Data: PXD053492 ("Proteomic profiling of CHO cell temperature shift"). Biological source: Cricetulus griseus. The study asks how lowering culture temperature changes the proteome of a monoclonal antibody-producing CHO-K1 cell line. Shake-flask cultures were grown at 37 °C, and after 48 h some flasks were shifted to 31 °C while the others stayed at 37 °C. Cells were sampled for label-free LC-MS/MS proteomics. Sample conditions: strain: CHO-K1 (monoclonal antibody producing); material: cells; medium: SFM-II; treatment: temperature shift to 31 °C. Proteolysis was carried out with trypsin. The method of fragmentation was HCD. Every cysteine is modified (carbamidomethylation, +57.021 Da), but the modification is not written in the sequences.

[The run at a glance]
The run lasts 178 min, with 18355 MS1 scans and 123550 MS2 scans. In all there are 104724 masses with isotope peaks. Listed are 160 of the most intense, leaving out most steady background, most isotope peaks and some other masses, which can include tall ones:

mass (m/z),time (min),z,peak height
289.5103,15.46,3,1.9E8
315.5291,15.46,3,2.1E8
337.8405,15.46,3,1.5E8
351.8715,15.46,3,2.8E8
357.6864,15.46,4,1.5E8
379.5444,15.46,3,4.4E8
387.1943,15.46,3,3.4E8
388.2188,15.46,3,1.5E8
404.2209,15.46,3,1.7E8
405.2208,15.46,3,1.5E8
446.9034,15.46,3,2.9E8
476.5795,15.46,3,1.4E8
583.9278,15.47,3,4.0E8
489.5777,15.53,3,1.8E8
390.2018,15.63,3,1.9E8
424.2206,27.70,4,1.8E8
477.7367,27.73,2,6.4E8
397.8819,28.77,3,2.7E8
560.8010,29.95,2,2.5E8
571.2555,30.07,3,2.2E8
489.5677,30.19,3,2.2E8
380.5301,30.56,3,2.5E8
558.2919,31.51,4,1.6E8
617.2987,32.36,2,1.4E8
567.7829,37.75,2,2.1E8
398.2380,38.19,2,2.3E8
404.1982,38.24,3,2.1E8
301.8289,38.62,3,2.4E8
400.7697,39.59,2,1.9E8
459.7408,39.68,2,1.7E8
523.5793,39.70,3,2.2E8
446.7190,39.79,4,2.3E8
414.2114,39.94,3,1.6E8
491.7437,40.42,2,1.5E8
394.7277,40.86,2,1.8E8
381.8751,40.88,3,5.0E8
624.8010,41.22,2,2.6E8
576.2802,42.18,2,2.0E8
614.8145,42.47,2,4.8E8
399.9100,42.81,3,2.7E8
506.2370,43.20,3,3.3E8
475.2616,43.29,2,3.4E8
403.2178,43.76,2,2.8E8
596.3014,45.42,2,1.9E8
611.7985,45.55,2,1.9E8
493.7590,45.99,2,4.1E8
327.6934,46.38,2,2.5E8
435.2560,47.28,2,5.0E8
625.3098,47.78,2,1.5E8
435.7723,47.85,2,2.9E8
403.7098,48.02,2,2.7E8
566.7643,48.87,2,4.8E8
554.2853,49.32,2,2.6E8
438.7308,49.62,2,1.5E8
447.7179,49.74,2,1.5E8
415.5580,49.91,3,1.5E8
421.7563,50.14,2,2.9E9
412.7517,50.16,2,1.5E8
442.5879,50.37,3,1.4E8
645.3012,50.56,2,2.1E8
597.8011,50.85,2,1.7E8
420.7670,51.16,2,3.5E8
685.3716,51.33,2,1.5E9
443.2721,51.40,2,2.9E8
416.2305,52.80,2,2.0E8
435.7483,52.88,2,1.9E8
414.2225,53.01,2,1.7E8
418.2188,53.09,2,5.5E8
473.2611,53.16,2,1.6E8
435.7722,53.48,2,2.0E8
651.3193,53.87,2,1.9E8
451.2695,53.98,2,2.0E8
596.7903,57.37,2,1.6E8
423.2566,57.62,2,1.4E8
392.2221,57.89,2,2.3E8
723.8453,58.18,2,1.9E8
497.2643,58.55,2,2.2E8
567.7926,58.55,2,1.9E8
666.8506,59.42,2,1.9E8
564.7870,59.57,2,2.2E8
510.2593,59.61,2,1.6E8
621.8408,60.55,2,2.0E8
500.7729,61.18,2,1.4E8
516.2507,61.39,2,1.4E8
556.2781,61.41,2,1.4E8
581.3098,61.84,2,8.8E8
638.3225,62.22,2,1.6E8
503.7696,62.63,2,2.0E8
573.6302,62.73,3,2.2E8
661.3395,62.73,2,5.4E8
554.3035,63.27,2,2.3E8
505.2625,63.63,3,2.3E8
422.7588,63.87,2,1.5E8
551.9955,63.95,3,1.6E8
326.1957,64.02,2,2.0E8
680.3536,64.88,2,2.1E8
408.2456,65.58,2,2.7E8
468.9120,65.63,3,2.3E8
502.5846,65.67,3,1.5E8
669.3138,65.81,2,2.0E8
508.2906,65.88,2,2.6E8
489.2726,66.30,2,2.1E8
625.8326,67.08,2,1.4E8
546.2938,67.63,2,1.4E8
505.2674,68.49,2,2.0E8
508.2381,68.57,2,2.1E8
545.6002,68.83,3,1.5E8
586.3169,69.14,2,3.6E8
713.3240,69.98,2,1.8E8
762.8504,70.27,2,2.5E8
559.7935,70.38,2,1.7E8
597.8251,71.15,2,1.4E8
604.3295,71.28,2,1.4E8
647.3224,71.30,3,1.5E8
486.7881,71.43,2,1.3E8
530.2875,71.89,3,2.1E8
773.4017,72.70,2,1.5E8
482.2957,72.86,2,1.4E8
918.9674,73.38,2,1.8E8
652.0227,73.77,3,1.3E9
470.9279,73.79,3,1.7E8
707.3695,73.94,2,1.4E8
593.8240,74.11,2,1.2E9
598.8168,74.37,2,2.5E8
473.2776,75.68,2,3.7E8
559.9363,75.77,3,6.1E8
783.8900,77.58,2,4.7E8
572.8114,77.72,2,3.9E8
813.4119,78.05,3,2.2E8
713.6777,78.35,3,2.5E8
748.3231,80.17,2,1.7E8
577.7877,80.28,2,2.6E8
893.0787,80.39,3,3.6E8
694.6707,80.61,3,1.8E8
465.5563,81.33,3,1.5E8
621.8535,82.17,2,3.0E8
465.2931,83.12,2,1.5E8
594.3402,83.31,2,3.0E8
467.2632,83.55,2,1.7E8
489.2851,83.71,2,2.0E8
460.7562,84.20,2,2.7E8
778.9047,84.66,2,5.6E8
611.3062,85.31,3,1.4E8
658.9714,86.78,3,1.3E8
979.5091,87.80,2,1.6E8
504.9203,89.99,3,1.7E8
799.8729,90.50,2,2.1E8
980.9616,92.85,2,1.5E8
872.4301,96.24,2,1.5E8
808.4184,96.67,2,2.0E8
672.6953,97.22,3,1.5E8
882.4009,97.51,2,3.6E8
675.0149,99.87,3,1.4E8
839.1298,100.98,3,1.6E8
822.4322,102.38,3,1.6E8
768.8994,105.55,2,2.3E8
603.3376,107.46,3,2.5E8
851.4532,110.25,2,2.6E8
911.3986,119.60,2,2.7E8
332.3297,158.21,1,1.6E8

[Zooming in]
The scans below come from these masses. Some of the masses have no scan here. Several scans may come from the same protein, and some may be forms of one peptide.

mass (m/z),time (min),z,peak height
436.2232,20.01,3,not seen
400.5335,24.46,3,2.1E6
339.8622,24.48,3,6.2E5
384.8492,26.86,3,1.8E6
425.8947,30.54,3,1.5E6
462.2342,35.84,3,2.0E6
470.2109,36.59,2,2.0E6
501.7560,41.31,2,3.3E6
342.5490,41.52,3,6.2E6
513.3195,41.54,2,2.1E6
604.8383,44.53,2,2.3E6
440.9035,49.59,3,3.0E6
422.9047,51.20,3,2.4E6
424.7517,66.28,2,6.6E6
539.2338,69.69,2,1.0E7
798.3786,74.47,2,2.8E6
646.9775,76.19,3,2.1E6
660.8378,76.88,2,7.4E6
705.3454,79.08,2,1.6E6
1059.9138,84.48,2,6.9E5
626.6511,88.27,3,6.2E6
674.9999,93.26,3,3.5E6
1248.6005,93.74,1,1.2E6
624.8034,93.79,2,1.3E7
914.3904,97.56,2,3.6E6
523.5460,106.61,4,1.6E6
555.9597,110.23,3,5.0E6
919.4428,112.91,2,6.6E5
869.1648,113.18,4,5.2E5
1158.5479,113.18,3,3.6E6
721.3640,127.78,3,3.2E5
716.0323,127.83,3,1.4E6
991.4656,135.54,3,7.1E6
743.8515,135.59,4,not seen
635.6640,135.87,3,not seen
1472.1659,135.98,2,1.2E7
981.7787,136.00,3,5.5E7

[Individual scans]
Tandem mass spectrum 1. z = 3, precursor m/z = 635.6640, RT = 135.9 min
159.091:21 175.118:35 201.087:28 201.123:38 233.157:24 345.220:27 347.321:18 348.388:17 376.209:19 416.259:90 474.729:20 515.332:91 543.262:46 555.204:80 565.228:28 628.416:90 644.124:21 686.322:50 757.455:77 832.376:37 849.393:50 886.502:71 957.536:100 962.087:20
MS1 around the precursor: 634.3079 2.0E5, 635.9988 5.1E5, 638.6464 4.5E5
Assignment: QNGSWLYVAEELVAVAR
Probability correct: 99%
From: Protein phosphatase 1F (Ppm1f, G3HFY1)
Fragment annotation: 957.536 -> y_9 | 515.332 -> y_5 | 416.259 -> y_4 | 628.416 -> y_6 | 757.455 -> y_7 | 886.502 -> y_8 | 849.393 -> b_7 | 686.322 -> b_6 | 832.376 -> b_7-17 | 175.118 -> y_1 | 201.087 -> int(AE) | 345.220 -> y_3 | 159.091 -> W immonium

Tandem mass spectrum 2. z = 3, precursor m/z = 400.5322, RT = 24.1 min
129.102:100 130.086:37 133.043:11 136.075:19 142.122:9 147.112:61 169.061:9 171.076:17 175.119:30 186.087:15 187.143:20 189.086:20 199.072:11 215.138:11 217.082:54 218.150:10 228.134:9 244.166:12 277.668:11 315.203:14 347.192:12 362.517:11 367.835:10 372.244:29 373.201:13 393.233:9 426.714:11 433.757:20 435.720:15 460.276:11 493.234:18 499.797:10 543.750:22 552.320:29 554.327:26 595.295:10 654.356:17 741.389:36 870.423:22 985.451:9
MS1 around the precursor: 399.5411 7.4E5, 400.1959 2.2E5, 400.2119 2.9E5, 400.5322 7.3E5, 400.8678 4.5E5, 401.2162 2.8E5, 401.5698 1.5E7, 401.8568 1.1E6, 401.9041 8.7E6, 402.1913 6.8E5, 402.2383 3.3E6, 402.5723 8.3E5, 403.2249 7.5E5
Assignment: ITDESGHLAEK
Probability correct: 99%
From: YLP motif-containing protein 1 (I79_020077, G3I935)
Fragment annotation: 129.102 -> y_1-18 | 147.112 -> y_1 | 130.086 -> y_1-17 | 741.389 -> y_7 | 543.750 -> y_10^2+ | 870.423 -> y_8 | 187.143 -> a_2 | 493.234 -> y_9^2+ | 654.356 -> y_6 | 435.720 -> y_8^2+ | 347.192 -> y_3 | 426.714 -> y_8-18^2+ | 215.138 -> b_2 | 460.276 -> y_4 | 985.451 -> y_9

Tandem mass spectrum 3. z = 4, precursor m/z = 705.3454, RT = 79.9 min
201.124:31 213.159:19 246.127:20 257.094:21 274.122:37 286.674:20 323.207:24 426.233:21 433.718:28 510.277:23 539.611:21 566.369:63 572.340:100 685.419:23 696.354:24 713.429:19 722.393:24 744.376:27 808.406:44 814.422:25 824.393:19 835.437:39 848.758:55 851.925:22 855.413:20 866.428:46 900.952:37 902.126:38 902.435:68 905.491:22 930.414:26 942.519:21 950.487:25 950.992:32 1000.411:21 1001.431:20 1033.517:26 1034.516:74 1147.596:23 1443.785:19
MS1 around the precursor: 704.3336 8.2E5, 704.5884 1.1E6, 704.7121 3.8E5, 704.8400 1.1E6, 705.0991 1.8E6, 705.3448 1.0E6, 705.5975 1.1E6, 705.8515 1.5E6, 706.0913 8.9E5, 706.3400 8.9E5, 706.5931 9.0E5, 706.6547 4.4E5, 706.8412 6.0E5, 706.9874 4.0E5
Assignment: IHGGQLMSVSSSFPVEGAPAPQMPHTR
Probability correct: 60%
Also possible: LCYNSDHENLKPQYLEQLPSQLK picked at isotope +1 (prob. 5%)
From: 3'-5' exoribonuclease 1 (Eri1, A0A3L7IIX3), if the peptide is right
Fragment annotation under the best match: 1034.516 -> y_9 | 902.435 -> y_26^3+ | 866.428 -> y_7 | 433.718 -> y_7^2+ | 744.376 -> y_14^2+ | 510.277 -> y_4

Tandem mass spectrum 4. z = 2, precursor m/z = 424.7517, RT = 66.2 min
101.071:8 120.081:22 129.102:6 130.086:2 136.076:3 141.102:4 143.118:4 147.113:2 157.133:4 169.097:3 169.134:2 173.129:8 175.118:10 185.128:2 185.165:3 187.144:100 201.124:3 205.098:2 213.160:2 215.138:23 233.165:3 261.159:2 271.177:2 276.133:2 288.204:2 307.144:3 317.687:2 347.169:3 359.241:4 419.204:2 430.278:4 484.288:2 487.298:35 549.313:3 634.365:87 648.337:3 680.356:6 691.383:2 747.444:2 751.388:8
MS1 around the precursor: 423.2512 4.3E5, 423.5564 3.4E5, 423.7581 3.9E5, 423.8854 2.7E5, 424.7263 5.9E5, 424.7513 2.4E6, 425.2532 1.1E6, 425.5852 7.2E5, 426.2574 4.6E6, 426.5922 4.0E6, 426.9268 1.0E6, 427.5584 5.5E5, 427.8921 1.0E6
Assignment: TLFGAAIR
Probability correct: 99%
From: Pre-rRNA-processing protein TSR2 homolog (Tsr2, A0A061HUT4)
Fragment annotation: 187.144 -> a_2 | 634.365 -> y_6 | 487.298 -> y_5 | 215.138 -> b_2 | 120.081 -> F immonium | 175.118 -> y_1 | 430.278 -> y_4 | 359.241 -> y_3 | 157.133 -> int(AI-28) | 233.165 -> int(LF-28) | 347.169 -> int(FGAA) | 317.687 -> y_6^2+ | 271.177 -> y_2-17 | 185.128 -> int(AI) | 747.444 -> y_7 | 276.133 -> int(FGA) | 205.098 -> int(FG) | 288.204 -> y_2 | 261.159 -> int(LF)

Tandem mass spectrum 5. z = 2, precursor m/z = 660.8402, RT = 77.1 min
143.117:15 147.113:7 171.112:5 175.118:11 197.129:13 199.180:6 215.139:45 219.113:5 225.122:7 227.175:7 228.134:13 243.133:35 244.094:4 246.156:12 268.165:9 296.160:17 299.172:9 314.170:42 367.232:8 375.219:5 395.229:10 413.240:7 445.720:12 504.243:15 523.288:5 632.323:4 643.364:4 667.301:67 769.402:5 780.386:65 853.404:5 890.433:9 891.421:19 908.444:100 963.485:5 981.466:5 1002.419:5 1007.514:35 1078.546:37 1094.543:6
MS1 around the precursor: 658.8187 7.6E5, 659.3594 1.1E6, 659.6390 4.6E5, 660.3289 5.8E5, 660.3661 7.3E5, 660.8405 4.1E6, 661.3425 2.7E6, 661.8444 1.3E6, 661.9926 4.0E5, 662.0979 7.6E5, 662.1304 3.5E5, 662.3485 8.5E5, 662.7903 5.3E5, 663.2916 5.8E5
Assignment: ELAVQIYEEAR
Probability correct: 99%
From: RNA helicase (Ddx3x, G3GSH5)
Fragment annotation: 908.444 -> y_7 | 667.301 -> y_5 | 780.386 -> y_6 | 215.139 -> a_2 | 314.170 -> b_3 | 1078.546 -> y_9 | 1007.514 -> y_8 | 243.133 -> b_2 | 891.421 -> y_7-17 | 296.160 -> b_3-18 | 143.117 -> int(AV-28) | 504.243 -> y_4 | 228.134 -> int(VQ) | 246.156 -> y_2 | 445.720 -> y_7-18^2+ | 175.118 -> y_1 | 395.229 -> b_4-18 | 299.172 -> int(AVQ) | 890.433 -> y_7-18 | 413.240 -> b_4 | 225.122 -> b_2-18 | 523.288 -> b_5-18 | 171.112 -> int(AV)

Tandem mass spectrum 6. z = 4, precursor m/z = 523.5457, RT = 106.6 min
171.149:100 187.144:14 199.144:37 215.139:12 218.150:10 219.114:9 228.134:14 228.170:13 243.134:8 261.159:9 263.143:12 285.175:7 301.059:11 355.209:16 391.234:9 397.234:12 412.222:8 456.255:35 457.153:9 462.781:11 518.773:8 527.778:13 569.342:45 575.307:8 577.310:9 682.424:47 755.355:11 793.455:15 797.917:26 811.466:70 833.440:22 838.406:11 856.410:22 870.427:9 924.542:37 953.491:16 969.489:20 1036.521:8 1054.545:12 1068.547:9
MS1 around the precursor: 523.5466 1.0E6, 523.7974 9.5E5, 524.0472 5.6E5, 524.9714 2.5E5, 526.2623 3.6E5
Assignment: VVVKAPDEDTLIELLTHAK
Probability correct: 99%
From: Peptidyl-tRNA hydrolase 2, mitochondrial (Ptrh2, A0A9J7GBP1)
Fragment annotation: 171.149 -> a_2 | 811.466 -> y_7 | 682.424 -> y_6 | 569.342 -> y_5 | 924.542 -> y_8 | 199.144 -> b_2 | 456.255 -> y_4 | 797.917 -> y_14^2+ | 833.440 -> y_15^2+ | 355.209 -> y_3 | 953.491 -> b_9 | 793.455 -> y_7-18 | 187.144 -> int(TL-28) | 527.778 -> b_10^2+ | 228.170 -> int(VK) | 397.234 -> y_7-18^2+ | 1054.545 -> b_10 | 215.139 -> int(TL) | 462.781 -> y_8^2+ | 218.150 -> y_2 | 457.153 -> int(PDED) | 1036.521 -> b_10-18 | 243.134 -> int(IE) | 412.222 -> int(KAPD) | 575.307 -> b_11-18^2+ | 518.773 -> b_10-18^2+ | 285.175 -> y_5^2+

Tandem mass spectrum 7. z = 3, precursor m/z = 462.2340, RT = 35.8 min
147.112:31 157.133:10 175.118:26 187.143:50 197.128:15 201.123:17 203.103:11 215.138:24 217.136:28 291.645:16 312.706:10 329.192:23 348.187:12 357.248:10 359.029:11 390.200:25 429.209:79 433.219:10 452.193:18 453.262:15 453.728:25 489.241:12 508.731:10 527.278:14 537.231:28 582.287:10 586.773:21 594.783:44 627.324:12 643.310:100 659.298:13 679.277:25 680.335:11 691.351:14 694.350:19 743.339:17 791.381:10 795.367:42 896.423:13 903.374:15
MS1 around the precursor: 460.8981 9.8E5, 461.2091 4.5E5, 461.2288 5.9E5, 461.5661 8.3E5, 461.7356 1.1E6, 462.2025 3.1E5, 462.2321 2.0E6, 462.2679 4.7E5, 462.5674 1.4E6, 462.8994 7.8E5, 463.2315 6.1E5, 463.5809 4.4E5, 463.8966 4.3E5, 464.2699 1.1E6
Assignment: VPFRPEPGDGGEK
Probability correct: 70%
From: YLP motif-containing protein 1 (I79_020077, G3I935), if the peptide is right
Fragment annotation: 643.310 -> y_12^2+ | 429.209 -> y_12^3+ | 594.783 -> y_11^2+ | 147.112 -> y_1 | 390.200 -> y_4 | 197.128 -> b_2 | 659.298 -> y_7 | 489.241 -> b_9-18^2+ | 627.324 -> int(PFRPE)

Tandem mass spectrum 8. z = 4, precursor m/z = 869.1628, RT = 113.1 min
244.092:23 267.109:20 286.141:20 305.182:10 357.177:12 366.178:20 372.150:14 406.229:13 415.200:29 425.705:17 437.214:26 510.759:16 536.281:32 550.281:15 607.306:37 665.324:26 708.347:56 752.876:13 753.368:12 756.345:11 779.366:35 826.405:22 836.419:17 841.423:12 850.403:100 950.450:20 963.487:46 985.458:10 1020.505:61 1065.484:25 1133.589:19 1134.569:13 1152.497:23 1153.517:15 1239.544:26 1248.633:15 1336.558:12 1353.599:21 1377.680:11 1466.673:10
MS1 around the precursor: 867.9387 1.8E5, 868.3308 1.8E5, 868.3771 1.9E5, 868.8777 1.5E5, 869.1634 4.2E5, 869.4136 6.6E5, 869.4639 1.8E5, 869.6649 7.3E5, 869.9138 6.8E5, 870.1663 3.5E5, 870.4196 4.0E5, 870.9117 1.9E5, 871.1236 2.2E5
Assignment: (ac)-SHVAVENALGLDQQFAGLDLNSSDNQTGGSTASK
Probability correct: 99%
From: RNA helicase (Ddx3x, G3GSH5)
Fragment annotation: 850.403 -> b_8 | 1020.505 -> b_10 | 708.347 -> y_8 | 963.487 -> b_9 | 607.306 -> y_7 | 779.366 -> b_7 | 536.281 -> b_5 | 665.324 -> b_6 | 1239.544 -> y_13 | 437.214 -> b_4 | 1065.484 -> y_11 | 1152.497 -> y_12 | 244.092 -> int(EN) | 826.405 -> b_15^2+ | 1353.599 -> y_14 | 267.109 -> b_2 | 366.178 -> b_3 | 950.450 -> y_10 | 286.141 -> int(GLD) | 1133.589 -> b_11 | 425.705 -> b_8^2+ | 836.419 -> y_9 | 510.759 -> b_10^2+ | 1248.633 -> b_12 | 550.281 -> y_6 | 372.150 -> int(DQQ) | 752.876 -> b_14^2+ | 406.229 -> y_4 | 1336.558 -> y_14-17 | 357.177 -> int(LDQ) | 305.182 -> y_3 | 1466.673 -> y_15 | 985.458 -> y_20^2+

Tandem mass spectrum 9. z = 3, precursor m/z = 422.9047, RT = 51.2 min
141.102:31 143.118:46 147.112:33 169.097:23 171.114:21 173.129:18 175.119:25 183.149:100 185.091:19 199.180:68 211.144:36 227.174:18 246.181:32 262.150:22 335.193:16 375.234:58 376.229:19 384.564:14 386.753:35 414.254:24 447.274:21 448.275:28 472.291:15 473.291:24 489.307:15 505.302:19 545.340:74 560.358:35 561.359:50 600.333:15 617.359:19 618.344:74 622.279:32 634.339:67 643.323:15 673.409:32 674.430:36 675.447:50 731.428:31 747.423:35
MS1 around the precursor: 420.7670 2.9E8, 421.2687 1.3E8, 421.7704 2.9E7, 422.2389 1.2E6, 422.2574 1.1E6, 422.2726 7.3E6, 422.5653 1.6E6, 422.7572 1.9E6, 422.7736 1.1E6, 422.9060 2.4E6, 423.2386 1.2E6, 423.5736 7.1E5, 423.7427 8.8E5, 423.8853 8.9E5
Assignment: DPLNPIKQDVK
Probability correct: 90%
From: inorganic diphosphatase (I79_006047, G3H6S8)
Fragment annotation: 147.112 -> y_1 | 246.181 -> y_2 | 414.254 -> y_7^2+ | 617.359 -> y_5 | 185.091 -> a_2 | 600.333 -> y_5-17 | 384.564 -> y_10^3+

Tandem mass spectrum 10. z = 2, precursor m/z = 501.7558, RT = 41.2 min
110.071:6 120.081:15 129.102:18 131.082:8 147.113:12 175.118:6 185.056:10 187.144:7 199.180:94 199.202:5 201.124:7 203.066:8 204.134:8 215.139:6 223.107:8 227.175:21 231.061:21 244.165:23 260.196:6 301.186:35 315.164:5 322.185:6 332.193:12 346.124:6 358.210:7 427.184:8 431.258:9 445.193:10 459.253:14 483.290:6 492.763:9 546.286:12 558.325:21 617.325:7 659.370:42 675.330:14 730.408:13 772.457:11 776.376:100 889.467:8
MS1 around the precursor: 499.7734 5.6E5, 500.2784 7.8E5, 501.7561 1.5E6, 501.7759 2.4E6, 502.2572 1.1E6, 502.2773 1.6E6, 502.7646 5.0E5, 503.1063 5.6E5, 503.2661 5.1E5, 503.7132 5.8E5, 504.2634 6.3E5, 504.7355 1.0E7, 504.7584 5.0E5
Assignment: DDLTVTNPK
Probability correct: 99%
From: phosphopyruvate hydratase (LOC113830659, A0A9J7JD91)
Fragment annotation: 659.370 -> y_6 | 244.165 -> y_2 | 231.061 -> b_2 | 558.325 -> y_5 | 129.102 -> y_1-18 | 459.253 -> y_4 | 147.113 -> y_1 | 772.457 -> y_7 | 445.193 -> b_4 | 427.184 -> b_4-18 | 203.066 -> a_2 | 358.210 -> y_3 | 315.164 -> int(VTN)
Likely co-fragmented peptide: LITEDVQGK, charge 2, m/z 501.78; its peaks: 204.134 -> y_2 | 227.175 -> b_2 | 332.193 -> y_3 | 431.258 -> y_4 | 546.286 -> y_5 | 675.330 -> y_6 | 776.376 -> y_7 | 889.467 -> y_8

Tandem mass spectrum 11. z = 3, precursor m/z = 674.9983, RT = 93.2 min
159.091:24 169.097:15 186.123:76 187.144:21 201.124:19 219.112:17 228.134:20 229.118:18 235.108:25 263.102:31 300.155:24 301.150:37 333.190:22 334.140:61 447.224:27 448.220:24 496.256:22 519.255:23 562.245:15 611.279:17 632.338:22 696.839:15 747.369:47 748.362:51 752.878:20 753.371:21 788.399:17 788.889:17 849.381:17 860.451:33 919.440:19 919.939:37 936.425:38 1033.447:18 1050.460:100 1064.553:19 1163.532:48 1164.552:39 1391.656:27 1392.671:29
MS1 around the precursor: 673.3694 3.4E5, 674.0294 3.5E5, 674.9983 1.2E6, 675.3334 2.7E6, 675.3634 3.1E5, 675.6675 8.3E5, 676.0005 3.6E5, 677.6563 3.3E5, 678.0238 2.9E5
Assignment: GKDFAIDIINSTHDYWK
Probability correct: 99%
From: inorganic diphosphatase (I79_006047, G3H6S8)
Fragment annotation: 1050.460 -> y_8 | 186.123 -> b_2 | 334.140 -> int(DFA) | 1163.532 -> y_9 | 747.369 -> b_7 | 936.425 -> y_7 | 301.150 -> b_3 | 919.939 -> y_15^2+ iso1 | 860.451 -> b_8 | 263.102 -> int(DF) | 1392.671 -> y_11 iso1 | 447.224 -> int(DFAI) | 1391.656 -> y_11 | 235.108 -> int(DF-28) | 448.220 -> b_4 | 159.091 -> W immonium | 300.155 -> int(AID) | 519.255 -> b_5 | 333.190 -> y_2 | 632.338 -> b_6 | 496.256 -> y_3 | 752.878 -> y_12^2+ | 228.134 -> int(IN) | 919.440 -> y_15^2+ | 201.124 -> int(ID-28) | 229.118 -> int(ID) | 1033.447 -> y_8-17 | 849.381 -> y_6 | 788.399 -> y_13^2+ | 219.112 -> int(FA) | 611.279 -> y_4 | 169.097 -> b_2-17

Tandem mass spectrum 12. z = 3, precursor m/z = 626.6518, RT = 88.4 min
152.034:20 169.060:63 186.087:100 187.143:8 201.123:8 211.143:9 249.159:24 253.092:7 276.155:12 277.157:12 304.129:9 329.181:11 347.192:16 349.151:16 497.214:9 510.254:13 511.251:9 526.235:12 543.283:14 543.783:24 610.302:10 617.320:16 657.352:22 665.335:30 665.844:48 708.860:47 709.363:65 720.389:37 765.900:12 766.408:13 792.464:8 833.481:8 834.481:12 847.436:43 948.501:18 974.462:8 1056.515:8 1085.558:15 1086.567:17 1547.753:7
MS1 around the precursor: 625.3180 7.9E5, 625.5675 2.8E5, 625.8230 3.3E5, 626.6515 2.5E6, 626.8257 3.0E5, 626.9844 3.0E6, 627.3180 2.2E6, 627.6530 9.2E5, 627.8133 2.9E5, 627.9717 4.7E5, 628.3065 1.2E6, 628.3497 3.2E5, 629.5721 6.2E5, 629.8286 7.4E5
Assignment: GQYISPFHDIPIYAEK
Probability correct: 99%
From: inorganic diphosphatase (I79_006047, G3H6S8)
Fragment annotation: 186.087 -> b_2 | 709.363 -> y_12^2+ iso1 | 169.060 -> b_2-17 | 708.860 -> y_12^2+ | 720.389 -> y_6 | 948.501 -> y_8 | 1086.567 -> y_9 iso1 | 349.151 -> b_3 | 347.192 -> y_3 | 1085.558 -> y_9 | 543.283 -> y_9^2+ | 510.254 -> y_4 | 276.155 -> y_2 | 329.181 -> y_3-18 | 497.214 -> int(PFHD) | 211.143 -> int(IP) | 833.481 -> y_7 | 201.123 -> int(IS) | 253.092 -> int(HD)

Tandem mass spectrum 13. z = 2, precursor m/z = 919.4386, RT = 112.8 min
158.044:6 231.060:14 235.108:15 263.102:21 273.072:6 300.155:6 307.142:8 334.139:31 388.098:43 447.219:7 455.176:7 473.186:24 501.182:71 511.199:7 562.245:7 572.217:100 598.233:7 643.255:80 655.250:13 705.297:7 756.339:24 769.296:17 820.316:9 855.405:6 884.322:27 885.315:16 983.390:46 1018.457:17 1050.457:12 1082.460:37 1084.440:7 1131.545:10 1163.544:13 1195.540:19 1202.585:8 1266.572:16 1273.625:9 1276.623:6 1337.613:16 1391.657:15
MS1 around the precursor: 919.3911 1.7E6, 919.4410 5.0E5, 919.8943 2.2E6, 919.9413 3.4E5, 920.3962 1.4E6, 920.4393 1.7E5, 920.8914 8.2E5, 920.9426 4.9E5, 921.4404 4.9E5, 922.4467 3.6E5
Compared with scan 11, the neutral mass is about 185.11 Da lighter. Recurring here: scan 11's y_8, y_9 and y_11. Moved by the same mass: scan 11's b_4 to 263.102 (b_2 here), b_5 to 334.139 (b_3 here), b_6 to 447.219 (b_4 here), b_7 to 562.245 (b_5 here).
Assignment: DFAIDIINSTHDYWK
Probability correct: 90%
From: inorganic diphosphatase (I79_006047, G3H6S8)
Fragment annotation: 334.139 -> b_3 | 263.102 -> b_2 | 235.108 -> a_2 | 1391.657 -> y_11 | 1163.544 -> y_9 | 1050.457 -> y_8 | 447.219 -> b_4 | 562.245 -> b_5 | 1276.623 -> y_10

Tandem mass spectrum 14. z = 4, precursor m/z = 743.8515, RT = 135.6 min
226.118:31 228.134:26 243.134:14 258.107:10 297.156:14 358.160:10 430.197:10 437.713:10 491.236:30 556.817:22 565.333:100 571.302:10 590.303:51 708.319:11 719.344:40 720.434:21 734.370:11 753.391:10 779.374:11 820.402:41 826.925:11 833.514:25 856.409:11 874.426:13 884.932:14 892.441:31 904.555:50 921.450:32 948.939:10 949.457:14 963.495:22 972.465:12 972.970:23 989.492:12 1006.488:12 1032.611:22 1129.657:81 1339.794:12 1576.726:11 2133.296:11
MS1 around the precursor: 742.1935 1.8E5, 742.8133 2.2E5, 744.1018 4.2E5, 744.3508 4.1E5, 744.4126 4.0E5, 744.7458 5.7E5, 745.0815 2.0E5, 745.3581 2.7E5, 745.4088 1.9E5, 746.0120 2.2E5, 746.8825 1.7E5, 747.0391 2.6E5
Assignment: NLDSLEEDLDFLRDQFTTTEVNMAR
Probability correct: 90%
From: Prefoldin subunit 3 (Vbp1, A0A061HZ44)
Fragment annotation: 590.303 -> y_5 | 820.402 -> y_7 | 719.344 -> y_6 | 921.450 -> y_8 | 491.236 -> y_4 | 228.134 -> b_2 | 972.970 -> y_16^2+ iso1 | 972.465 -> y_16^2+ | 358.160 -> int(EDL) | 430.197 -> b_4
Likely co-fragmented peptide: SLIEQYSAPLPQAIFLELAK, charge 3, m/z 744.41; its peaks: 734.370 -> b_6 | 833.514 -> y_7 | 892.441 -> b_8 | 989.492 -> b_9 | 1032.611 -> y_9 | 1129.657 -> y_10 | 1339.794 -> y_12

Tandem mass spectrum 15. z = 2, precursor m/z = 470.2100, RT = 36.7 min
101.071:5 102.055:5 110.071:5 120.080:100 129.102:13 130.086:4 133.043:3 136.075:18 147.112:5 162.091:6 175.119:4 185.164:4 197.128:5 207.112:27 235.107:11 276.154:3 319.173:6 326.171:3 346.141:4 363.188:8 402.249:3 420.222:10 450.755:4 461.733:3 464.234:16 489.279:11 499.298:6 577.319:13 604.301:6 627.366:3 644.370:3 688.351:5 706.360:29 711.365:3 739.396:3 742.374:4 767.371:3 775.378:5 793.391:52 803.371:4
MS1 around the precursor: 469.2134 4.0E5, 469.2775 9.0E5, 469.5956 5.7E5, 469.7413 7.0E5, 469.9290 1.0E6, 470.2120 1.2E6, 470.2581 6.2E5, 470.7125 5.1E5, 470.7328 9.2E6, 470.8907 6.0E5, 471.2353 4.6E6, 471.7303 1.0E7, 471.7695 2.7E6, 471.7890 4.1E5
Assignment: GDYDGIGSR
Probability correct: 90%
From: RNA helicase (Ddx3x, G3GSH5)
Fragment annotation: 136.075 -> Y immonium | 489.279 -> y_5 | 604.301 -> y_6 | 319.173 -> y_3 | 175.119 -> y_1 | 767.371 -> y_7
Likely co-fragmented peptide: FSELTSEK, charge 2, m/z 470.73; its peaks: 147.112 -> y_1 | 235.107 -> b_2 | 276.154 -> y_2 | 363.188 -> y_3 | 464.234 -> y_4 | 577.319 -> y_5 | 706.360 -> y_6 | 793.391 -> y_7

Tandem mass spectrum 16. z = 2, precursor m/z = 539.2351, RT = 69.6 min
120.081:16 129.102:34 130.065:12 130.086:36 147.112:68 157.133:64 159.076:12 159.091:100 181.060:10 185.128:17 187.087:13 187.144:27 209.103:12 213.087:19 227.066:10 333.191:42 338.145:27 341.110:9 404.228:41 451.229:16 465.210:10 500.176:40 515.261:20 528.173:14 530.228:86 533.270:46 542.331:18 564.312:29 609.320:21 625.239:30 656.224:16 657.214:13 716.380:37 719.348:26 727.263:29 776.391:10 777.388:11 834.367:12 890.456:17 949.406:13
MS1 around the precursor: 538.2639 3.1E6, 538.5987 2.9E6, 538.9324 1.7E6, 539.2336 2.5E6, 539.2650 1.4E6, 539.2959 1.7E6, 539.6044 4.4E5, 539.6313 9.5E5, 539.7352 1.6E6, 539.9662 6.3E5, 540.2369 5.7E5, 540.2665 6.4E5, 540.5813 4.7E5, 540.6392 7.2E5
Assignment: QDDWEAWK
Probability correct: 99%
From: phosphopyruvate hydratase (LOC113830659, A0A9J7JD91)
Fragment annotation: 159.091 -> W immonium | 530.228 -> parent-18^2+ | 147.112 -> y_1 | 533.270 -> y_4 | 333.191 -> y_2 | 404.228 -> y_3 | 130.086 -> y_1-17 | 129.102 -> y_1-18 | 727.263 -> b_6-18 | 719.348 -> y_5 | 515.261 -> y_4-18 | 656.224 -> b_5-18 | 528.173 -> b_4-17 | 949.406 -> y_7 | 657.214 -> b_5-17 | 227.066 -> b_2-17 | 341.110 -> b_3-18

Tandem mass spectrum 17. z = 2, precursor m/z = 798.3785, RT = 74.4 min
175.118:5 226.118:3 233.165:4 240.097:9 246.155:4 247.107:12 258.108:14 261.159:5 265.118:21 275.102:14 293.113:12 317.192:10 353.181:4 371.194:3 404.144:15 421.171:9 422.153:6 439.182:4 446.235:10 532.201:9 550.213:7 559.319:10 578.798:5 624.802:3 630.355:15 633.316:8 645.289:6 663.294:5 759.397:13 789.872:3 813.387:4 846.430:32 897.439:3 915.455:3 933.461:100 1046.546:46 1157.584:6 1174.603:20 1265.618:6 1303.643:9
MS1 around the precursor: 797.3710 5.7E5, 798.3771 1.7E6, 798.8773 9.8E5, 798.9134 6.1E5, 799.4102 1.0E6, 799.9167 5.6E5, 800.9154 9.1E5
Assignment: EYEQLSSEALEAAR
Probability correct: 99%
From: Ribosomal protein L10 (LOC100768740, A0A8C2LMI8)
Fragment annotation: 933.461 -> y_9 | 1046.546 -> y_10 | 846.430 -> y_8 | 265.118 -> a_2 | 1174.603 -> y_11 | 404.144 -> b_3-18 | 630.355 -> y_6 | 258.108 -> int(EQ) | 275.102 -> b_2-18 | 759.397 -> y_7 | 293.113 -> b_2 | 559.319 -> y_5 | 446.235 -> y_4 | 317.192 -> y_3 | 1303.643 -> y_12 | 532.201 -> b_4-18 | 240.097 -> int(EQ-18) | 421.171 -> int(YEQ) | 550.213 -> b_4 | 422.153 -> b_3 | 645.289 -> b_5-18 | 1157.584 -> y_11-17 | 578.798 -> y_11-18^2+ | 175.118 -> y_1 | 663.294 -> b_5 | 246.155 -> y_2 | 371.194 -> y_7-18^2+ | 915.455 -> y_9-18 | 789.872 -> parent-17^2+

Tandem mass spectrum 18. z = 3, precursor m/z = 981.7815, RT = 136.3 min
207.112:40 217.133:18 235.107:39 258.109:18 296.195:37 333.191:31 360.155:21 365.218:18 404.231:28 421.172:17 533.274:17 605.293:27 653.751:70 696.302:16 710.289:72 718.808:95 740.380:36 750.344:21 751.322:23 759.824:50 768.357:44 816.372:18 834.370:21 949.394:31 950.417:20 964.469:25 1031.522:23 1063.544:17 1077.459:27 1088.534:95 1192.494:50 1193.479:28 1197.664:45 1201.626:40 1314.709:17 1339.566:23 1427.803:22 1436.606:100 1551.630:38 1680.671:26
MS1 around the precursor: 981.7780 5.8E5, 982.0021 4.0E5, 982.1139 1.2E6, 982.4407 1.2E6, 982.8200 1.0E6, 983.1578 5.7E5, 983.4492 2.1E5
Against scan 16, the neutral mass is about 1865.87 Da heavier. Recurring here: that scan's y_2, y_3, y_4 and y_7.
Assignment: SFIQEYPVVSIEDPFDQDDWEAWK
Probability correct: 99%
From: phosphopyruvate hydratase (LOC113830659, A0A9J7JD91)
Fragment annotation: 1436.606 -> y_11 | 718.808 -> y_11^2+ | 710.289 -> y_11-17^2+ | 1192.494 -> y_9 | 768.357 -> b_6 | 207.112 -> a_2 | 235.107 -> b_2 | 1551.630 -> y_12 | 296.195 -> int(PVV) | 333.191 -> y_2 | 949.394 -> y_7 | 404.231 -> y_3 | 605.293 -> b_5 | 1077.459 -> y_8 | 1680.671 -> y_13 | 964.469 -> b_8 | 751.322 -> b_6-17 | 1339.566 -> y_10 | 360.155 -> int(DPF) | 834.370 -> y_6 | 750.344 -> b_6-18 | 816.372 -> y_6-18 | 258.109 -> int(QE) | 421.172 -> int(QEY) | 533.274 -> y_4 | 1063.544 -> b_9

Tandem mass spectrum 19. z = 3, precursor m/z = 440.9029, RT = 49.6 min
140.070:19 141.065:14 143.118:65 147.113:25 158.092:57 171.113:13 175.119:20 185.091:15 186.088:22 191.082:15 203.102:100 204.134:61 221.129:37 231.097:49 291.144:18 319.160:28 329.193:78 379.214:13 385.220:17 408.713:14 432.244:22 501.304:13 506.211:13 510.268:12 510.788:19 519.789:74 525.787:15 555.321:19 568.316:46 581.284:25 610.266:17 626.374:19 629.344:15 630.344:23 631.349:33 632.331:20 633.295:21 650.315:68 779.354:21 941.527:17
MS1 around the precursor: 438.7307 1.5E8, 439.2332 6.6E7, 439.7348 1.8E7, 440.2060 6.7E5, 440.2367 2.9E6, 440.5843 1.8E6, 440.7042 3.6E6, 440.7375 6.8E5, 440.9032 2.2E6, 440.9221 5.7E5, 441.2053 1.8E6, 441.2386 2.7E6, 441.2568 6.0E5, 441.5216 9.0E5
Assignment: NAPPPFAAAVTHK
Probability correct: 99%
From: Protein phosphatase 1F (Ppm1f, G3HFY1)
Fragment annotation: 519.789 -> y_10^2+ | 158.092 -> a_2 | 568.316 -> y_11^2+ | 147.113 -> y_1 | 186.088 -> b_2 | 510.788 -> y_10-18^2+ | 555.321 -> y_5 | 385.220 -> y_3 | 941.527 -> y_9 | 379.214 -> y_11^3+ | 510.268 -> int(PPPFA)

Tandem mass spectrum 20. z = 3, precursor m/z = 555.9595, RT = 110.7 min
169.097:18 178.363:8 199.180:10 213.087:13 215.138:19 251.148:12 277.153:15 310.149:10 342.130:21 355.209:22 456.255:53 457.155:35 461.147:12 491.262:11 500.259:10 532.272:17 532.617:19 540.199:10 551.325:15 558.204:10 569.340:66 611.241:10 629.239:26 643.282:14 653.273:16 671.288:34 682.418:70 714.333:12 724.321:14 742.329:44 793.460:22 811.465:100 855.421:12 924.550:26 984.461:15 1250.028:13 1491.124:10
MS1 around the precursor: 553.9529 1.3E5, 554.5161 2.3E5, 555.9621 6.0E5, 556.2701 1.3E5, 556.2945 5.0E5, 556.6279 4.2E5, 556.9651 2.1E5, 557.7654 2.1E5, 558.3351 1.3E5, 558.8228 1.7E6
Against scan 6, the neutral mass is about 425.30 Da lighter. Recurring here: scan 6's y_3, y_4, y_5, y_6, y_7 and y_8. Shifted by that mass: scan 6's b_10 to 629.239 (b_6 here).
Assignment: APDEDTLIELLTHAK
Probability correct: 98%
From: Peptidyl-tRNA hydrolase 2, mitochondrial (Ptrh2, A0A9J7GBP1)
Fragment annotation: 811.465 -> y_7 | 682.418 -> y_6 | 569.340 -> y_5 | 456.255 -> y_4 | 742.329 -> b_7 | 457.155 -> int(PDED) | 671.288 -> int(PDEDTL) | 629.239 -> b_6 | 924.550 -> y_8 | 355.209 -> y_3 | 793.460 -> y_7-18 | 342.130 -> int(PDE) | 215.138 -> int(TL) | 169.097 -> b_2 | 551.325 -> y_5-18 | 984.461 -> b_9 | 724.321 -> b_7-18 | 213.087 -> int(PD) | 714.333 -> a_7 | 855.421 -> b_8 | 611.241 -> b_6-18 | 558.204 -> int(PDEDT) | 310.149 -> int(THA)

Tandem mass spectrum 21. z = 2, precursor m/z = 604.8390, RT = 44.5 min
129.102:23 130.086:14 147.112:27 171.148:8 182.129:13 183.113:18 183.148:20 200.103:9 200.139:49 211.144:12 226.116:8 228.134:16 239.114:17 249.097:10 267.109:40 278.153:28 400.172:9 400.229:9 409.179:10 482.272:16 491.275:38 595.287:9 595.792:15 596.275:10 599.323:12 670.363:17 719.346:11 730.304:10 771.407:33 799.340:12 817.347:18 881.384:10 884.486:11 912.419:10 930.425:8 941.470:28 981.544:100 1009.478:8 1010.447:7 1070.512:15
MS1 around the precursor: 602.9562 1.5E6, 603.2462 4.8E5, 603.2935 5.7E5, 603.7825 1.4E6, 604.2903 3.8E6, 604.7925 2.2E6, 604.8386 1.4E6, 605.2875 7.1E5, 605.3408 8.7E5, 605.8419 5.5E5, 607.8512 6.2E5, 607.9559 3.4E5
Assignment: QVPLTAQAPQR
Probability correct: 99%
From: Protein phosphatase 1F (Ppm1f, G3HFY1)
Fragment annotation: 981.544 -> y_9 | 200.139 -> a_2 | 491.275 -> y_9^2+ | 771.407 -> y_7 | 183.148 -> int(PL-28) | 670.363 -> y_6 | 482.272 -> y_9-18^2+ | 228.134 -> b_2 | 599.323 -> y_5 | 211.144 -> int(PL) | 884.486 -> y_8 | 400.229 -> y_3 | 200.103 -> int(AQ) | 226.116 -> int(PQ)

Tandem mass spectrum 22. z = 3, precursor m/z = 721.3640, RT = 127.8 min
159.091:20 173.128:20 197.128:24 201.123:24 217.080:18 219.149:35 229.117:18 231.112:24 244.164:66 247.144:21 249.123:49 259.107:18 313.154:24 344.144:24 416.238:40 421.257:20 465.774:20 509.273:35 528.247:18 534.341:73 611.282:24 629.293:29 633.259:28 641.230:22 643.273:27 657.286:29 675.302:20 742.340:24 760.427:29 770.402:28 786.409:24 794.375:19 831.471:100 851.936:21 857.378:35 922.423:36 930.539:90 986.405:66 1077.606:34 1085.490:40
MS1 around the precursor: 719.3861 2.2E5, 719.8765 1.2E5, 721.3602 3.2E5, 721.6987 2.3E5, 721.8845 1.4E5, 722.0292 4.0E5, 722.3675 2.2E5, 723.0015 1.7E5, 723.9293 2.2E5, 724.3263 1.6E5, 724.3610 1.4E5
Assignment: IHLGIPEAVFVEDVDSFM(ox)K
Probability correct: 99%
From: Prefoldin subunit 3 (Vbp1, A0A061HZ44)
Fragment annotation: 831.471 -> b_8 | 930.539 -> b_9 | 534.341 -> b_5 | 986.405 -> y_8 | 1085.490 -> y_9 | 416.238 -> b_8^2+ | 857.378 -> y_7 | 219.149 -> int(VF-28) | 1077.606 -> b_10 | 760.427 -> b_7 | 643.273 -> y_5 | 201.123 -> int(VE-28) | 742.340 -> y_6 | 344.144 -> int(VED) | 247.144 -> int(VF) | 465.774 -> b_9^2+ | 421.257 -> b_4 | 528.247 -> y_4 | 229.117 -> int(VE)

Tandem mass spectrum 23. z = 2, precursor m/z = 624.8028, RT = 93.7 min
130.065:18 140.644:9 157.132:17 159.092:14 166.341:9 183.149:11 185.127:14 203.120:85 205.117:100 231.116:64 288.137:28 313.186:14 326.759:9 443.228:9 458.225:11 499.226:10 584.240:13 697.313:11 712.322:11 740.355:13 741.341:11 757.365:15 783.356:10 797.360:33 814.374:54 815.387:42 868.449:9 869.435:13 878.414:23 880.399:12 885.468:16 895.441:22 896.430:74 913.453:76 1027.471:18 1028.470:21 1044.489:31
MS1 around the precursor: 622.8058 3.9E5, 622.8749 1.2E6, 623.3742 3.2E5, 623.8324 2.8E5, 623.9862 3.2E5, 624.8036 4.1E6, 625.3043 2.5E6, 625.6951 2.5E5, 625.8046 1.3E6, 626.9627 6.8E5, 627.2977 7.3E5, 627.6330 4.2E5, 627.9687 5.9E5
Assignment: LAQSNGWGVMVS
Probability correct: 99%
From: phosphopyruvate hydratase (LOC113830659, A0A9J7JD91)
Fragment annotation: 205.117 -> y_2 | 203.120 -> int(VM-28) | 913.453 -> b_9 | 896.430 -> b_9-17 | 231.116 -> int(VM) | 814.374 -> b_8 | 797.360 -> b_8-17 | 1044.489 -> b_10 | 288.137 -> int(GVM) | 895.441 -> b_9-18 | 1028.470 -> b_10-17 iso1 | 1027.471 -> b_10-17 | 157.132 -> a_2 | 757.365 -> b_7 | 185.127 -> b_2 | 159.092 -> W immonium | 313.186 -> b_3

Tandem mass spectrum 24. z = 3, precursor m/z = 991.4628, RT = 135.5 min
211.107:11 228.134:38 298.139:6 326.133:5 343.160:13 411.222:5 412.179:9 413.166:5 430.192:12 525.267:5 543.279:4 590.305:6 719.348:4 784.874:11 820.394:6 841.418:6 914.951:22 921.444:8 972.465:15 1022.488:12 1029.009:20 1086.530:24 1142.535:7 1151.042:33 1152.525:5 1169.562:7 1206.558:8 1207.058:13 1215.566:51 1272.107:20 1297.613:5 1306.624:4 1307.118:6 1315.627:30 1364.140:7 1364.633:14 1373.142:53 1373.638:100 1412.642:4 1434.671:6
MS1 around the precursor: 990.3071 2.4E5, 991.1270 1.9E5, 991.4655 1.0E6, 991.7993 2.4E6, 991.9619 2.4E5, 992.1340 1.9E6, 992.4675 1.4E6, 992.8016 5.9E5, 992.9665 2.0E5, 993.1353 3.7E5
Same neutral mass as scan 14, at another charge and at about the same time. The peaks in common include that scan's b_2, b_4, y_5, y_6, y_7, y_8 and y_16^2+.
Assignment: NLDSLEEDLDFLRDQFTTTEVNMAR
Probability correct: 99%
From: Prefoldin subunit 3 (Vbp1, A0A061HZ44)
Fragment annotation: 1373.638 -> y_23^2+ iso1 | 1373.142 -> y_23^2+ | 1215.566 -> y_20^2+ | 228.134 -> b_2 | 1151.042 -> y_19^2+ | 1315.627 -> y_22^2+ | 1086.530 -> y_18^2+ | 914.951 -> y_15^2+ | 1272.107 -> y_21^2+ | 1029.009 -> y_17^2+ | 972.465 -> y_16^2+ | 1364.633 -> y_23-17^2+ | 1207.058 -> y_20-17^2+ | 343.160 -> b_3 | 430.192 -> b_4 | 1022.488 -> y_9 | 784.874 -> y_13^2+ | 211.107 -> b_2-17 | 412.179 -> b_4-18 | 1206.558 -> y_20-18^2+ | 921.444 -> y_8 | 1142.535 -> y_19-17^2+ | 1364.140 -> b_23^2+ | 1169.562 -> y_10 | 1307.118 -> y_22-17^2+ | 590.305 -> y_5 | 841.418 -> y_14^2+ | 820.394 -> y_7 | 326.133 -> b_3-17 | 1297.613 -> y_11 | 525.267 -> b_5-18 | 1152.525 -> y_10-17 | 413.166 -> b_4-17 | 1412.642 -> y_12 | 719.348 -> y_6 | 543.279 -> b_5 | 1306.624 -> y_22-18^2+

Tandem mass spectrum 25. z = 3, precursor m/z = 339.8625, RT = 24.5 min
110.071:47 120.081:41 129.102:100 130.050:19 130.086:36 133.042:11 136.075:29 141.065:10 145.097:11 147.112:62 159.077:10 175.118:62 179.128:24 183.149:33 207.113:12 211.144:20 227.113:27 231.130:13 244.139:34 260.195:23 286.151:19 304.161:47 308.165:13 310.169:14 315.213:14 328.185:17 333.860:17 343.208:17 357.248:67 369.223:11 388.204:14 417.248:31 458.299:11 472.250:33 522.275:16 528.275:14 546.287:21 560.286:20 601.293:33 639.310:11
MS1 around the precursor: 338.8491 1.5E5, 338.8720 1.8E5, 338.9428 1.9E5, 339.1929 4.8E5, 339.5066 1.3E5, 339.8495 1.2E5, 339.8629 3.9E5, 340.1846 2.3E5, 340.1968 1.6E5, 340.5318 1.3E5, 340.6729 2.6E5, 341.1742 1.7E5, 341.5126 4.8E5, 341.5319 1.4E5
Assignment: CKVTATPLK
Probability correct: 99%
From: Pre-rRNA-processing protein TSR2 homolog (Tsr2, A0A061HUT4)
Fragment annotation: 129.102 -> y_1-18 | 357.248 -> y_3 | 147.112 -> y_1 | 130.086 -> y_1-17 | 179.128 -> y_3^2+ | 260.195 -> y_2 | 560.286 -> b_5 | 333.860 -> parent-18^3+ | 388.204 -> b_3 | 458.299 -> y_4 | 133.042 -> a_1
Likely co-fragmented peptide: SRVEELER, charge 3, m/z 339.85; its peaks: 175.118 -> y_1 | 244.139 -> b_2 | 304.161 -> y_2 | 343.208 -> b_3 | 417.248 -> y_3 | 472.250 -> b_4 | 546.287 -> y_4 | 601.293 -> b_5

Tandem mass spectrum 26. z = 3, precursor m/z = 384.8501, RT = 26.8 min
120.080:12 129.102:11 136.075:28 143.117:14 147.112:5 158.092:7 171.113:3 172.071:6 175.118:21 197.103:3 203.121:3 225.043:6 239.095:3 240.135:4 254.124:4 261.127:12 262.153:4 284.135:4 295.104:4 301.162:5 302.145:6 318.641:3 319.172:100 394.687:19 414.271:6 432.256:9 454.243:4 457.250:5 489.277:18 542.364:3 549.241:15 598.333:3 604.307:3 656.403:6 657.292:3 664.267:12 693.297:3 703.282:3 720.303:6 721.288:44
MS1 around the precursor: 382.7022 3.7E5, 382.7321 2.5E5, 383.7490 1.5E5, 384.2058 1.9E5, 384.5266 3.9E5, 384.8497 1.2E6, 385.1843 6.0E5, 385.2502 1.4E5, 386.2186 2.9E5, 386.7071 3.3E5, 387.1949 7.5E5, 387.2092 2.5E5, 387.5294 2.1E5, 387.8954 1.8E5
Compared with scan 15, this peptide measures about 213.12 Da heavier. Shared peaks include scan 15's y_1, y_3, y_5 and y_6.
Assignment: GRGDYDGIGSR
Probability correct: 99%
From: RNA helicase (Ddx3x, G3GSH5)
Fragment annotation: 319.172 -> y_3 | 721.288 -> b_7 | 136.075 -> Y immonium | 175.118 -> y_1 | 489.277 -> y_5 | 549.241 -> b_5 | 143.117 -> int(GI-28) | 664.267 -> b_6 | 432.256 -> y_4 | 158.092 -> y_1-17 | 302.145 -> y_3-17 | 301.162 -> y_3-18 | 262.153 -> y_2 | 254.124 -> b_3-17 | 604.307 -> y_6 | 693.297 -> a_7 | 171.113 -> int(GI) | 703.282 -> b_7-18 | 197.103 -> b_2-17

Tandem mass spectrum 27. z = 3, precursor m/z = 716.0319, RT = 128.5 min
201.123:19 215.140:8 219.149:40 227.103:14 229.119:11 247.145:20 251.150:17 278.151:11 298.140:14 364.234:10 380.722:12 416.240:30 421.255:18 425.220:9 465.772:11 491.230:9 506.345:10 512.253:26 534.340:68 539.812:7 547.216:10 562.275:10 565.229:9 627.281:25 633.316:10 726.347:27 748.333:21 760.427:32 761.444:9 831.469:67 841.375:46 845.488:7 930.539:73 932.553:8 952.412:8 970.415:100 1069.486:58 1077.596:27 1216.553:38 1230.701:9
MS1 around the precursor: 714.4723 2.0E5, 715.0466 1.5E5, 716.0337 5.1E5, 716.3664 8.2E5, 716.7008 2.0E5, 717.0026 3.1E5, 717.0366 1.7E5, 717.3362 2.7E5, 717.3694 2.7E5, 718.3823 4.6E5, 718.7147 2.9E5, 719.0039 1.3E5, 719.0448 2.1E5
Against scan 22, the neutral mass is about 16.00 Da lighter. The peaks in common include that scan's b_4, b_5, b_7, b_8, b_8^2+, b_9, b_9^2+ and b_10. Shifted by that mass: scan 22's y_4 to 512.253, y_5 to 627.281, y_6 to 726.347, y_7 to 841.375, y_8 to 970.415.
Assignment: IHLGIPEAVFVEDVDSFMK
Probability correct: 99%
From: Prefoldin subunit 3 (Vbp1, A0A061HZ44)
Fragment annotation: 970.415 -> y_8 | 930.539 -> b_9 | 534.340 -> b_5 | 831.469 -> b_8 | 1069.486 -> y_9 | 841.375 -> y_7 | 219.149 -> int(VF-28) | 1216.553 -> y_10 | 760.427 -> b_7 | 416.240 -> b_8^2+ | 1077.596 -> b_10 | 726.347 -> y_6 | 512.253 -> y_4 | 627.281 -> y_5 | 247.145 -> int(VF) | 201.123 -> int(VE-28) | 421.255 -> b_4 | 251.150 -> b_2 | 227.103 -> int(PE) | 298.140 -> int(PEA) | 380.722 -> b_7^2+ | 229.119 -> int(VE) | 278.151 -> y_2 | 465.772 -> b_9^2+ | 506.345 -> a_5 | 364.234 -> b_3 | 425.220 -> y_3 | 952.412 -> y_8-18

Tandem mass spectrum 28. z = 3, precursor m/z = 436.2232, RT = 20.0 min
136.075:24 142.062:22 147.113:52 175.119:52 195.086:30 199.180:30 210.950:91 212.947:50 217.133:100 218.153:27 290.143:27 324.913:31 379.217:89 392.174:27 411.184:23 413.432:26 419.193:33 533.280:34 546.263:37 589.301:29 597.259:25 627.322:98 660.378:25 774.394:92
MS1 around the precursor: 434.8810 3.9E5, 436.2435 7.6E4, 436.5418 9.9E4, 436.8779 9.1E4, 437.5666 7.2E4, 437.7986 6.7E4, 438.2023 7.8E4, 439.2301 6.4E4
Assignment: no reliable match

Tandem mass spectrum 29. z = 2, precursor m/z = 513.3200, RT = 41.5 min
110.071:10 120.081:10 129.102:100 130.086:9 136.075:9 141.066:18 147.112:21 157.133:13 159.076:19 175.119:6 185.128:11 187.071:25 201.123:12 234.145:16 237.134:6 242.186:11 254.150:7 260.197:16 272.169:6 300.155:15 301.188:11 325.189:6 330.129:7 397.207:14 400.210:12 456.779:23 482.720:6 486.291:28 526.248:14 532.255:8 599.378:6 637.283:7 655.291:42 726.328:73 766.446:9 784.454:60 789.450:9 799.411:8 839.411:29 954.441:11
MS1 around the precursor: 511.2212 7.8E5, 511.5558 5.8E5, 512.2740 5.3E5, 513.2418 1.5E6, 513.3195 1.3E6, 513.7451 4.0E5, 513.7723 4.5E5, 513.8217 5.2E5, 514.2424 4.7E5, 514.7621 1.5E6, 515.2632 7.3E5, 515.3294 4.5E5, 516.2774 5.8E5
Assignment: LKGQIPEIK
Probability correct: 99%
From: Prefoldin subunit 3 (Vbp1, A0A061HZ44)
Fragment annotation: 129.102 -> y_1-18 | 784.454 -> y_7 | 486.291 -> y_4 | 456.779 -> y_8^2+ | 147.112 -> y_1 | 260.197 -> y_2 | 242.186 -> b_2 | 766.446 -> b_7 | 130.086 -> y_1-17 | 599.378 -> y_5

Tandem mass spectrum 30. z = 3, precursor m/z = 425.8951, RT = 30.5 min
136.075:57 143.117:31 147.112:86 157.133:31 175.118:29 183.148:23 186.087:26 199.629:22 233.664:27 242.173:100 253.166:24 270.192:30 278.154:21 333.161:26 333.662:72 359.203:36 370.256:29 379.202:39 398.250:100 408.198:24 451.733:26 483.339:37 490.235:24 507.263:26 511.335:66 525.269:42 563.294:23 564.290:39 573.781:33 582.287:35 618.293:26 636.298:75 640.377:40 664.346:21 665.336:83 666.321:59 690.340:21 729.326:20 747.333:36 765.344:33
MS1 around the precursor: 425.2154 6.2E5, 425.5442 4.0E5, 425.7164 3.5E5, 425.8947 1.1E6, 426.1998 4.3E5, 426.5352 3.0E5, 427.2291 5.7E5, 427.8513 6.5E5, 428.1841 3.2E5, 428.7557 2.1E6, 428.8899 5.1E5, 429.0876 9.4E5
Assignment: LRQIEEQTMK
Probability correct: 99%
From: Radixin (H671_4g11399, A0A061I5M2)
Fragment annotation: 398.250 -> b_3 | 147.112 -> y_1 | 636.298 -> y_5 | 511.335 -> b_4 | 640.377 -> b_5 | 379.202 -> y_3 | 483.339 -> a_4 | 747.333 -> y_6-18 | 765.344 -> y_6 | 270.192 -> b_2 | 370.256 -> a_3 | 507.263 -> y_4 | 618.293 -> y_5-18 | 490.235 -> y_4-17 | 253.166 -> b_2-17 | 199.629 -> b_3^2+ | 278.154 -> y_2

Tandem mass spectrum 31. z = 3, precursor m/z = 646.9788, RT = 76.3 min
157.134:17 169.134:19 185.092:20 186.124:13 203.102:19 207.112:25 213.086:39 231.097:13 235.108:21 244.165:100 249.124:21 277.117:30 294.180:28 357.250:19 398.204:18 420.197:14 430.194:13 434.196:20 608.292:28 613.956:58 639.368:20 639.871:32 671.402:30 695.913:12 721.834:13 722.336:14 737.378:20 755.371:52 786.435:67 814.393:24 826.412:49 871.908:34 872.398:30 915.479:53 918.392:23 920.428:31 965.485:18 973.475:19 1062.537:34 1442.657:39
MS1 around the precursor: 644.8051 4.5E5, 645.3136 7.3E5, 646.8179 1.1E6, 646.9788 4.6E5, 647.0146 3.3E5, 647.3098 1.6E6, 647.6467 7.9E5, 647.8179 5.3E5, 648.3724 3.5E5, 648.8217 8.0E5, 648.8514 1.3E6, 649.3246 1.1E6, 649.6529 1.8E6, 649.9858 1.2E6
Assignment: VPDGKPENEFAFNAEFK
Probability correct: 99%
From: inorganic diphosphatase (I79_006047, G3H6S8)
Fragment annotation: 613.956 -> y_16^3+ | 755.371 -> y_6 | 826.412 -> y_7 | 1442.657 -> y_12 | 871.908 -> y_15^2+ | 920.428 -> y_16^2+ | 294.180 -> y_2 | 814.393 -> y_14^2+ | 973.475 -> y_8 | 169.134 -> a_2 | 398.204 -> int(PDGK) | 722.336 -> y_12^2+ iso1 | 721.834 -> y_12^2+

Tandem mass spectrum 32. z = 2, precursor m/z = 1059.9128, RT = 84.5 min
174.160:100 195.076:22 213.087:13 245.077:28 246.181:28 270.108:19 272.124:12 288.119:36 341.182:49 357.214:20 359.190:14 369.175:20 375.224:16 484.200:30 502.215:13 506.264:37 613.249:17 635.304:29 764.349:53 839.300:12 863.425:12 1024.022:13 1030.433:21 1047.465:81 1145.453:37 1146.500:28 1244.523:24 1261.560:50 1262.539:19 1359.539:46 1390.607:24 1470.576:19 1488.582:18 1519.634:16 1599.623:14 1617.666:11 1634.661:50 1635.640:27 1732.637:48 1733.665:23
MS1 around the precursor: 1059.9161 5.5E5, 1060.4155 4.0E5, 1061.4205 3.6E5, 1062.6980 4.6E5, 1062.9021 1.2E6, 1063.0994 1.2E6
Assignment: ETGVDEEDVDS(ph)VEEMEVK
Probability correct: 98%
From: Pre-rRNA-processing protein TSR2 homolog (Tsr2, A0A061HUT4)
Fragment annotation: 1047.465 -> y_9-98 | 764.349 -> y_6 | 1261.560 -> y_11-98 | 1634.661 -> y_14-98 | 1732.637 -> y_14 | 1359.539 -> y_11 | 1145.453 -> y_9 | 506.264 -> y_4 | 288.119 -> b_3 | 484.200 -> b_5-18 | 635.304 -> y_5 | 246.181 -> y_2 | 245.077 -> int(DE) | 1244.523 -> y_10 | 1390.607 -> y_12-98 | 369.175 -> b_4-18 | 357.214 -> y_3-18 | 270.108 -> b_3-18 | 1470.576 -> y_12-18 | 1488.582 -> y_12 | 613.249 -> b_6-18 | 1519.634 -> y_13-98 | 375.224 -> y_3 | 1599.623 -> y_13-18 | 502.215 -> b_5 | 213.087 -> b_2-18 | 272.124 -> int(GVD) | 863.425 -> y_7

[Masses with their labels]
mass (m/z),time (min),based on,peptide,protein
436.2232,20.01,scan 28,unlabelled,-
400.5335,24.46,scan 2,ITDESGHLAEK,YLP motif-containing protein 1 (G3I935)
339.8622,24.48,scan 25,CKVTATPLK,Tsr2
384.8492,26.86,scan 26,GRGDYDGIGSR,Ddx3x
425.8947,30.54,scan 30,LRQIEEQTMK,Radixin (A0A061I5M2)
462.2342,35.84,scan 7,VPFRPEPGDGGEK (uncertain),"YLP motif-containing protein 1 (G3I935), if the peptide is right"
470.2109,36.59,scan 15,GDYDGIGSR,Ddx3x
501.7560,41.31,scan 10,DDLTVTNPK,phosphopyruvate hydratase (A0A9J7JD91)
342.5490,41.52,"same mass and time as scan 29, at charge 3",LKGQIPEIK,Vbp1
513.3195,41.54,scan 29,LKGQIPEIK,Vbp1
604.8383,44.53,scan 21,QVPLTAQAPQR,Ppm1f
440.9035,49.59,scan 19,NAPPPFAAAVTHK,Ppm1f
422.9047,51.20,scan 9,DPLNPIKQDVK,inorganic diphosphatase (G3H6S8)
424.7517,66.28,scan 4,TLFGAAIR,Tsr2
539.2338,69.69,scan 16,QDDWEAWK,phosphopyruvate hydratase (A0A9J7JD91)
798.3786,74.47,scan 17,EYEQLSSEALEAAR,Ribosomal protein L10 (A0A8C2LMI8)
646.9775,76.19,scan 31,VPDGKPENEFAFNAEFK,inorganic diphosphatase (G3H6S8)
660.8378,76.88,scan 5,ELAVQIYEEAR,Ddx3x
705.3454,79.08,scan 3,IHGGQLMSVSSSFPVEGAPAPQMPHTR (uncertain),"Eri1, if the peptide is right"
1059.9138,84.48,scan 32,ETGVDEEDVDS(ph)VEEMEVK,Tsr2
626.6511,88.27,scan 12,GQYISPFHDIPIYAEK,inorganic diphosphatase (G3H6S8)
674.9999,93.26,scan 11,GKDFAIDIINSTHDYWK,inorganic diphosphatase (G3H6S8)
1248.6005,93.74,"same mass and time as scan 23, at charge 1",LAQSNGWGVMVS,phosphopyruvate hydratase (A0A9J7JD91)
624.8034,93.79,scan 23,LAQSNGWGVMVS,phosphopyruvate hydratase (A0A9J7JD91)
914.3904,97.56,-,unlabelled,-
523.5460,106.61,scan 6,VVVKAPDEDTLIELLTHAK,Ptrh2
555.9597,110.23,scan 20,APDEDTLIELLTHAK,Ptrh2
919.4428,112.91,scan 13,DFAIDIINSTHDYWK,inorganic diphosphatase (G3H6S8)
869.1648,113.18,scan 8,(ac)-SHVAVENALGLDQQFAGLDLNSSDNQTGGSTASK,Ddx3x
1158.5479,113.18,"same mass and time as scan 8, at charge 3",(ac)-SHVAVENALGLDQQFAGLDLNSSDNQTGGSTASK,Ddx3x
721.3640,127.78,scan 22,IHLGIPEAVFVEDVDSFM(ox)K,Vbp1
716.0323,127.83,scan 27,IHLGIPEAVFVEDVDSFMK,Vbp1
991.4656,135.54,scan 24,NLDSLEEDLDFLRDQFTTTEVNMAR,Vbp1
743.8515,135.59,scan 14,NLDSLEEDLDFLRDQFTTTEVNMAR,Vbp1
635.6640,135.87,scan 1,QNGSWLYVAEELVAVAR,Ppm1f
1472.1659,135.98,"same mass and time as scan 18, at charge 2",SFIQEYPVVSIEDPFDQDDWEAWK,phosphopyruvate hydratase (A0A9J7JD91)
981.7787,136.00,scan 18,SFIQEYPVVSIEDPFDQDDWEAWK,phosphopyruvate hydratase (A0A9J7JD91)

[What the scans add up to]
- Scans 1, 19 and 21: 3 peptides of Protein phosphatase 1F (Ppm1f, G3HFY1). These scans cover residues 69-81, 137-147 and 376-392 of its 448 residues.
- Scans 4, 25 and 32: 3 peptides of Pre-rRNA-processing protein TSR2 homolog (Tsr2, A0A061HUT4). These scans cover residues 11-18, 121-129 and 133-150 of its 203 residues.
- Scans 5, 8, 15 and 26: 4 peptides of RNA helicase (Ddx3x, G3GSH5). These scans cover residues 2-35, 100-110 and 277-287 of its 662 residues.
- Scans 6 and 20: 2 peptides of Peptidyl-tRNA hydrolase 2, mitochondrial (Ptrh2, A0A9J7GBP1). These scans cover residues 171-189 of its 234 residues.
- Scans 9, 11, 12, 13 and 31: 5 peptides of inorganic diphosphatase (I79_006047, G3H6S8). These scans cover residues 26-41, 46-56 and 177-210 of its 329 residues.
- Scans 10, 16, 18 and 23: 4 peptides of phosphopyruvate hydratase (LOC113830659, A0A9J7JD91). These scans cover residues 282-305, 318-326 and 359-370 of its 434 residues.
- Scans 14, 22, 24, 27 and 29: 3 peptides of Prefoldin subunit 3 (Vbp1, A0A061HZ44). These scans cover residues 20-38, 73-81 and 153-177 of its 196 residues.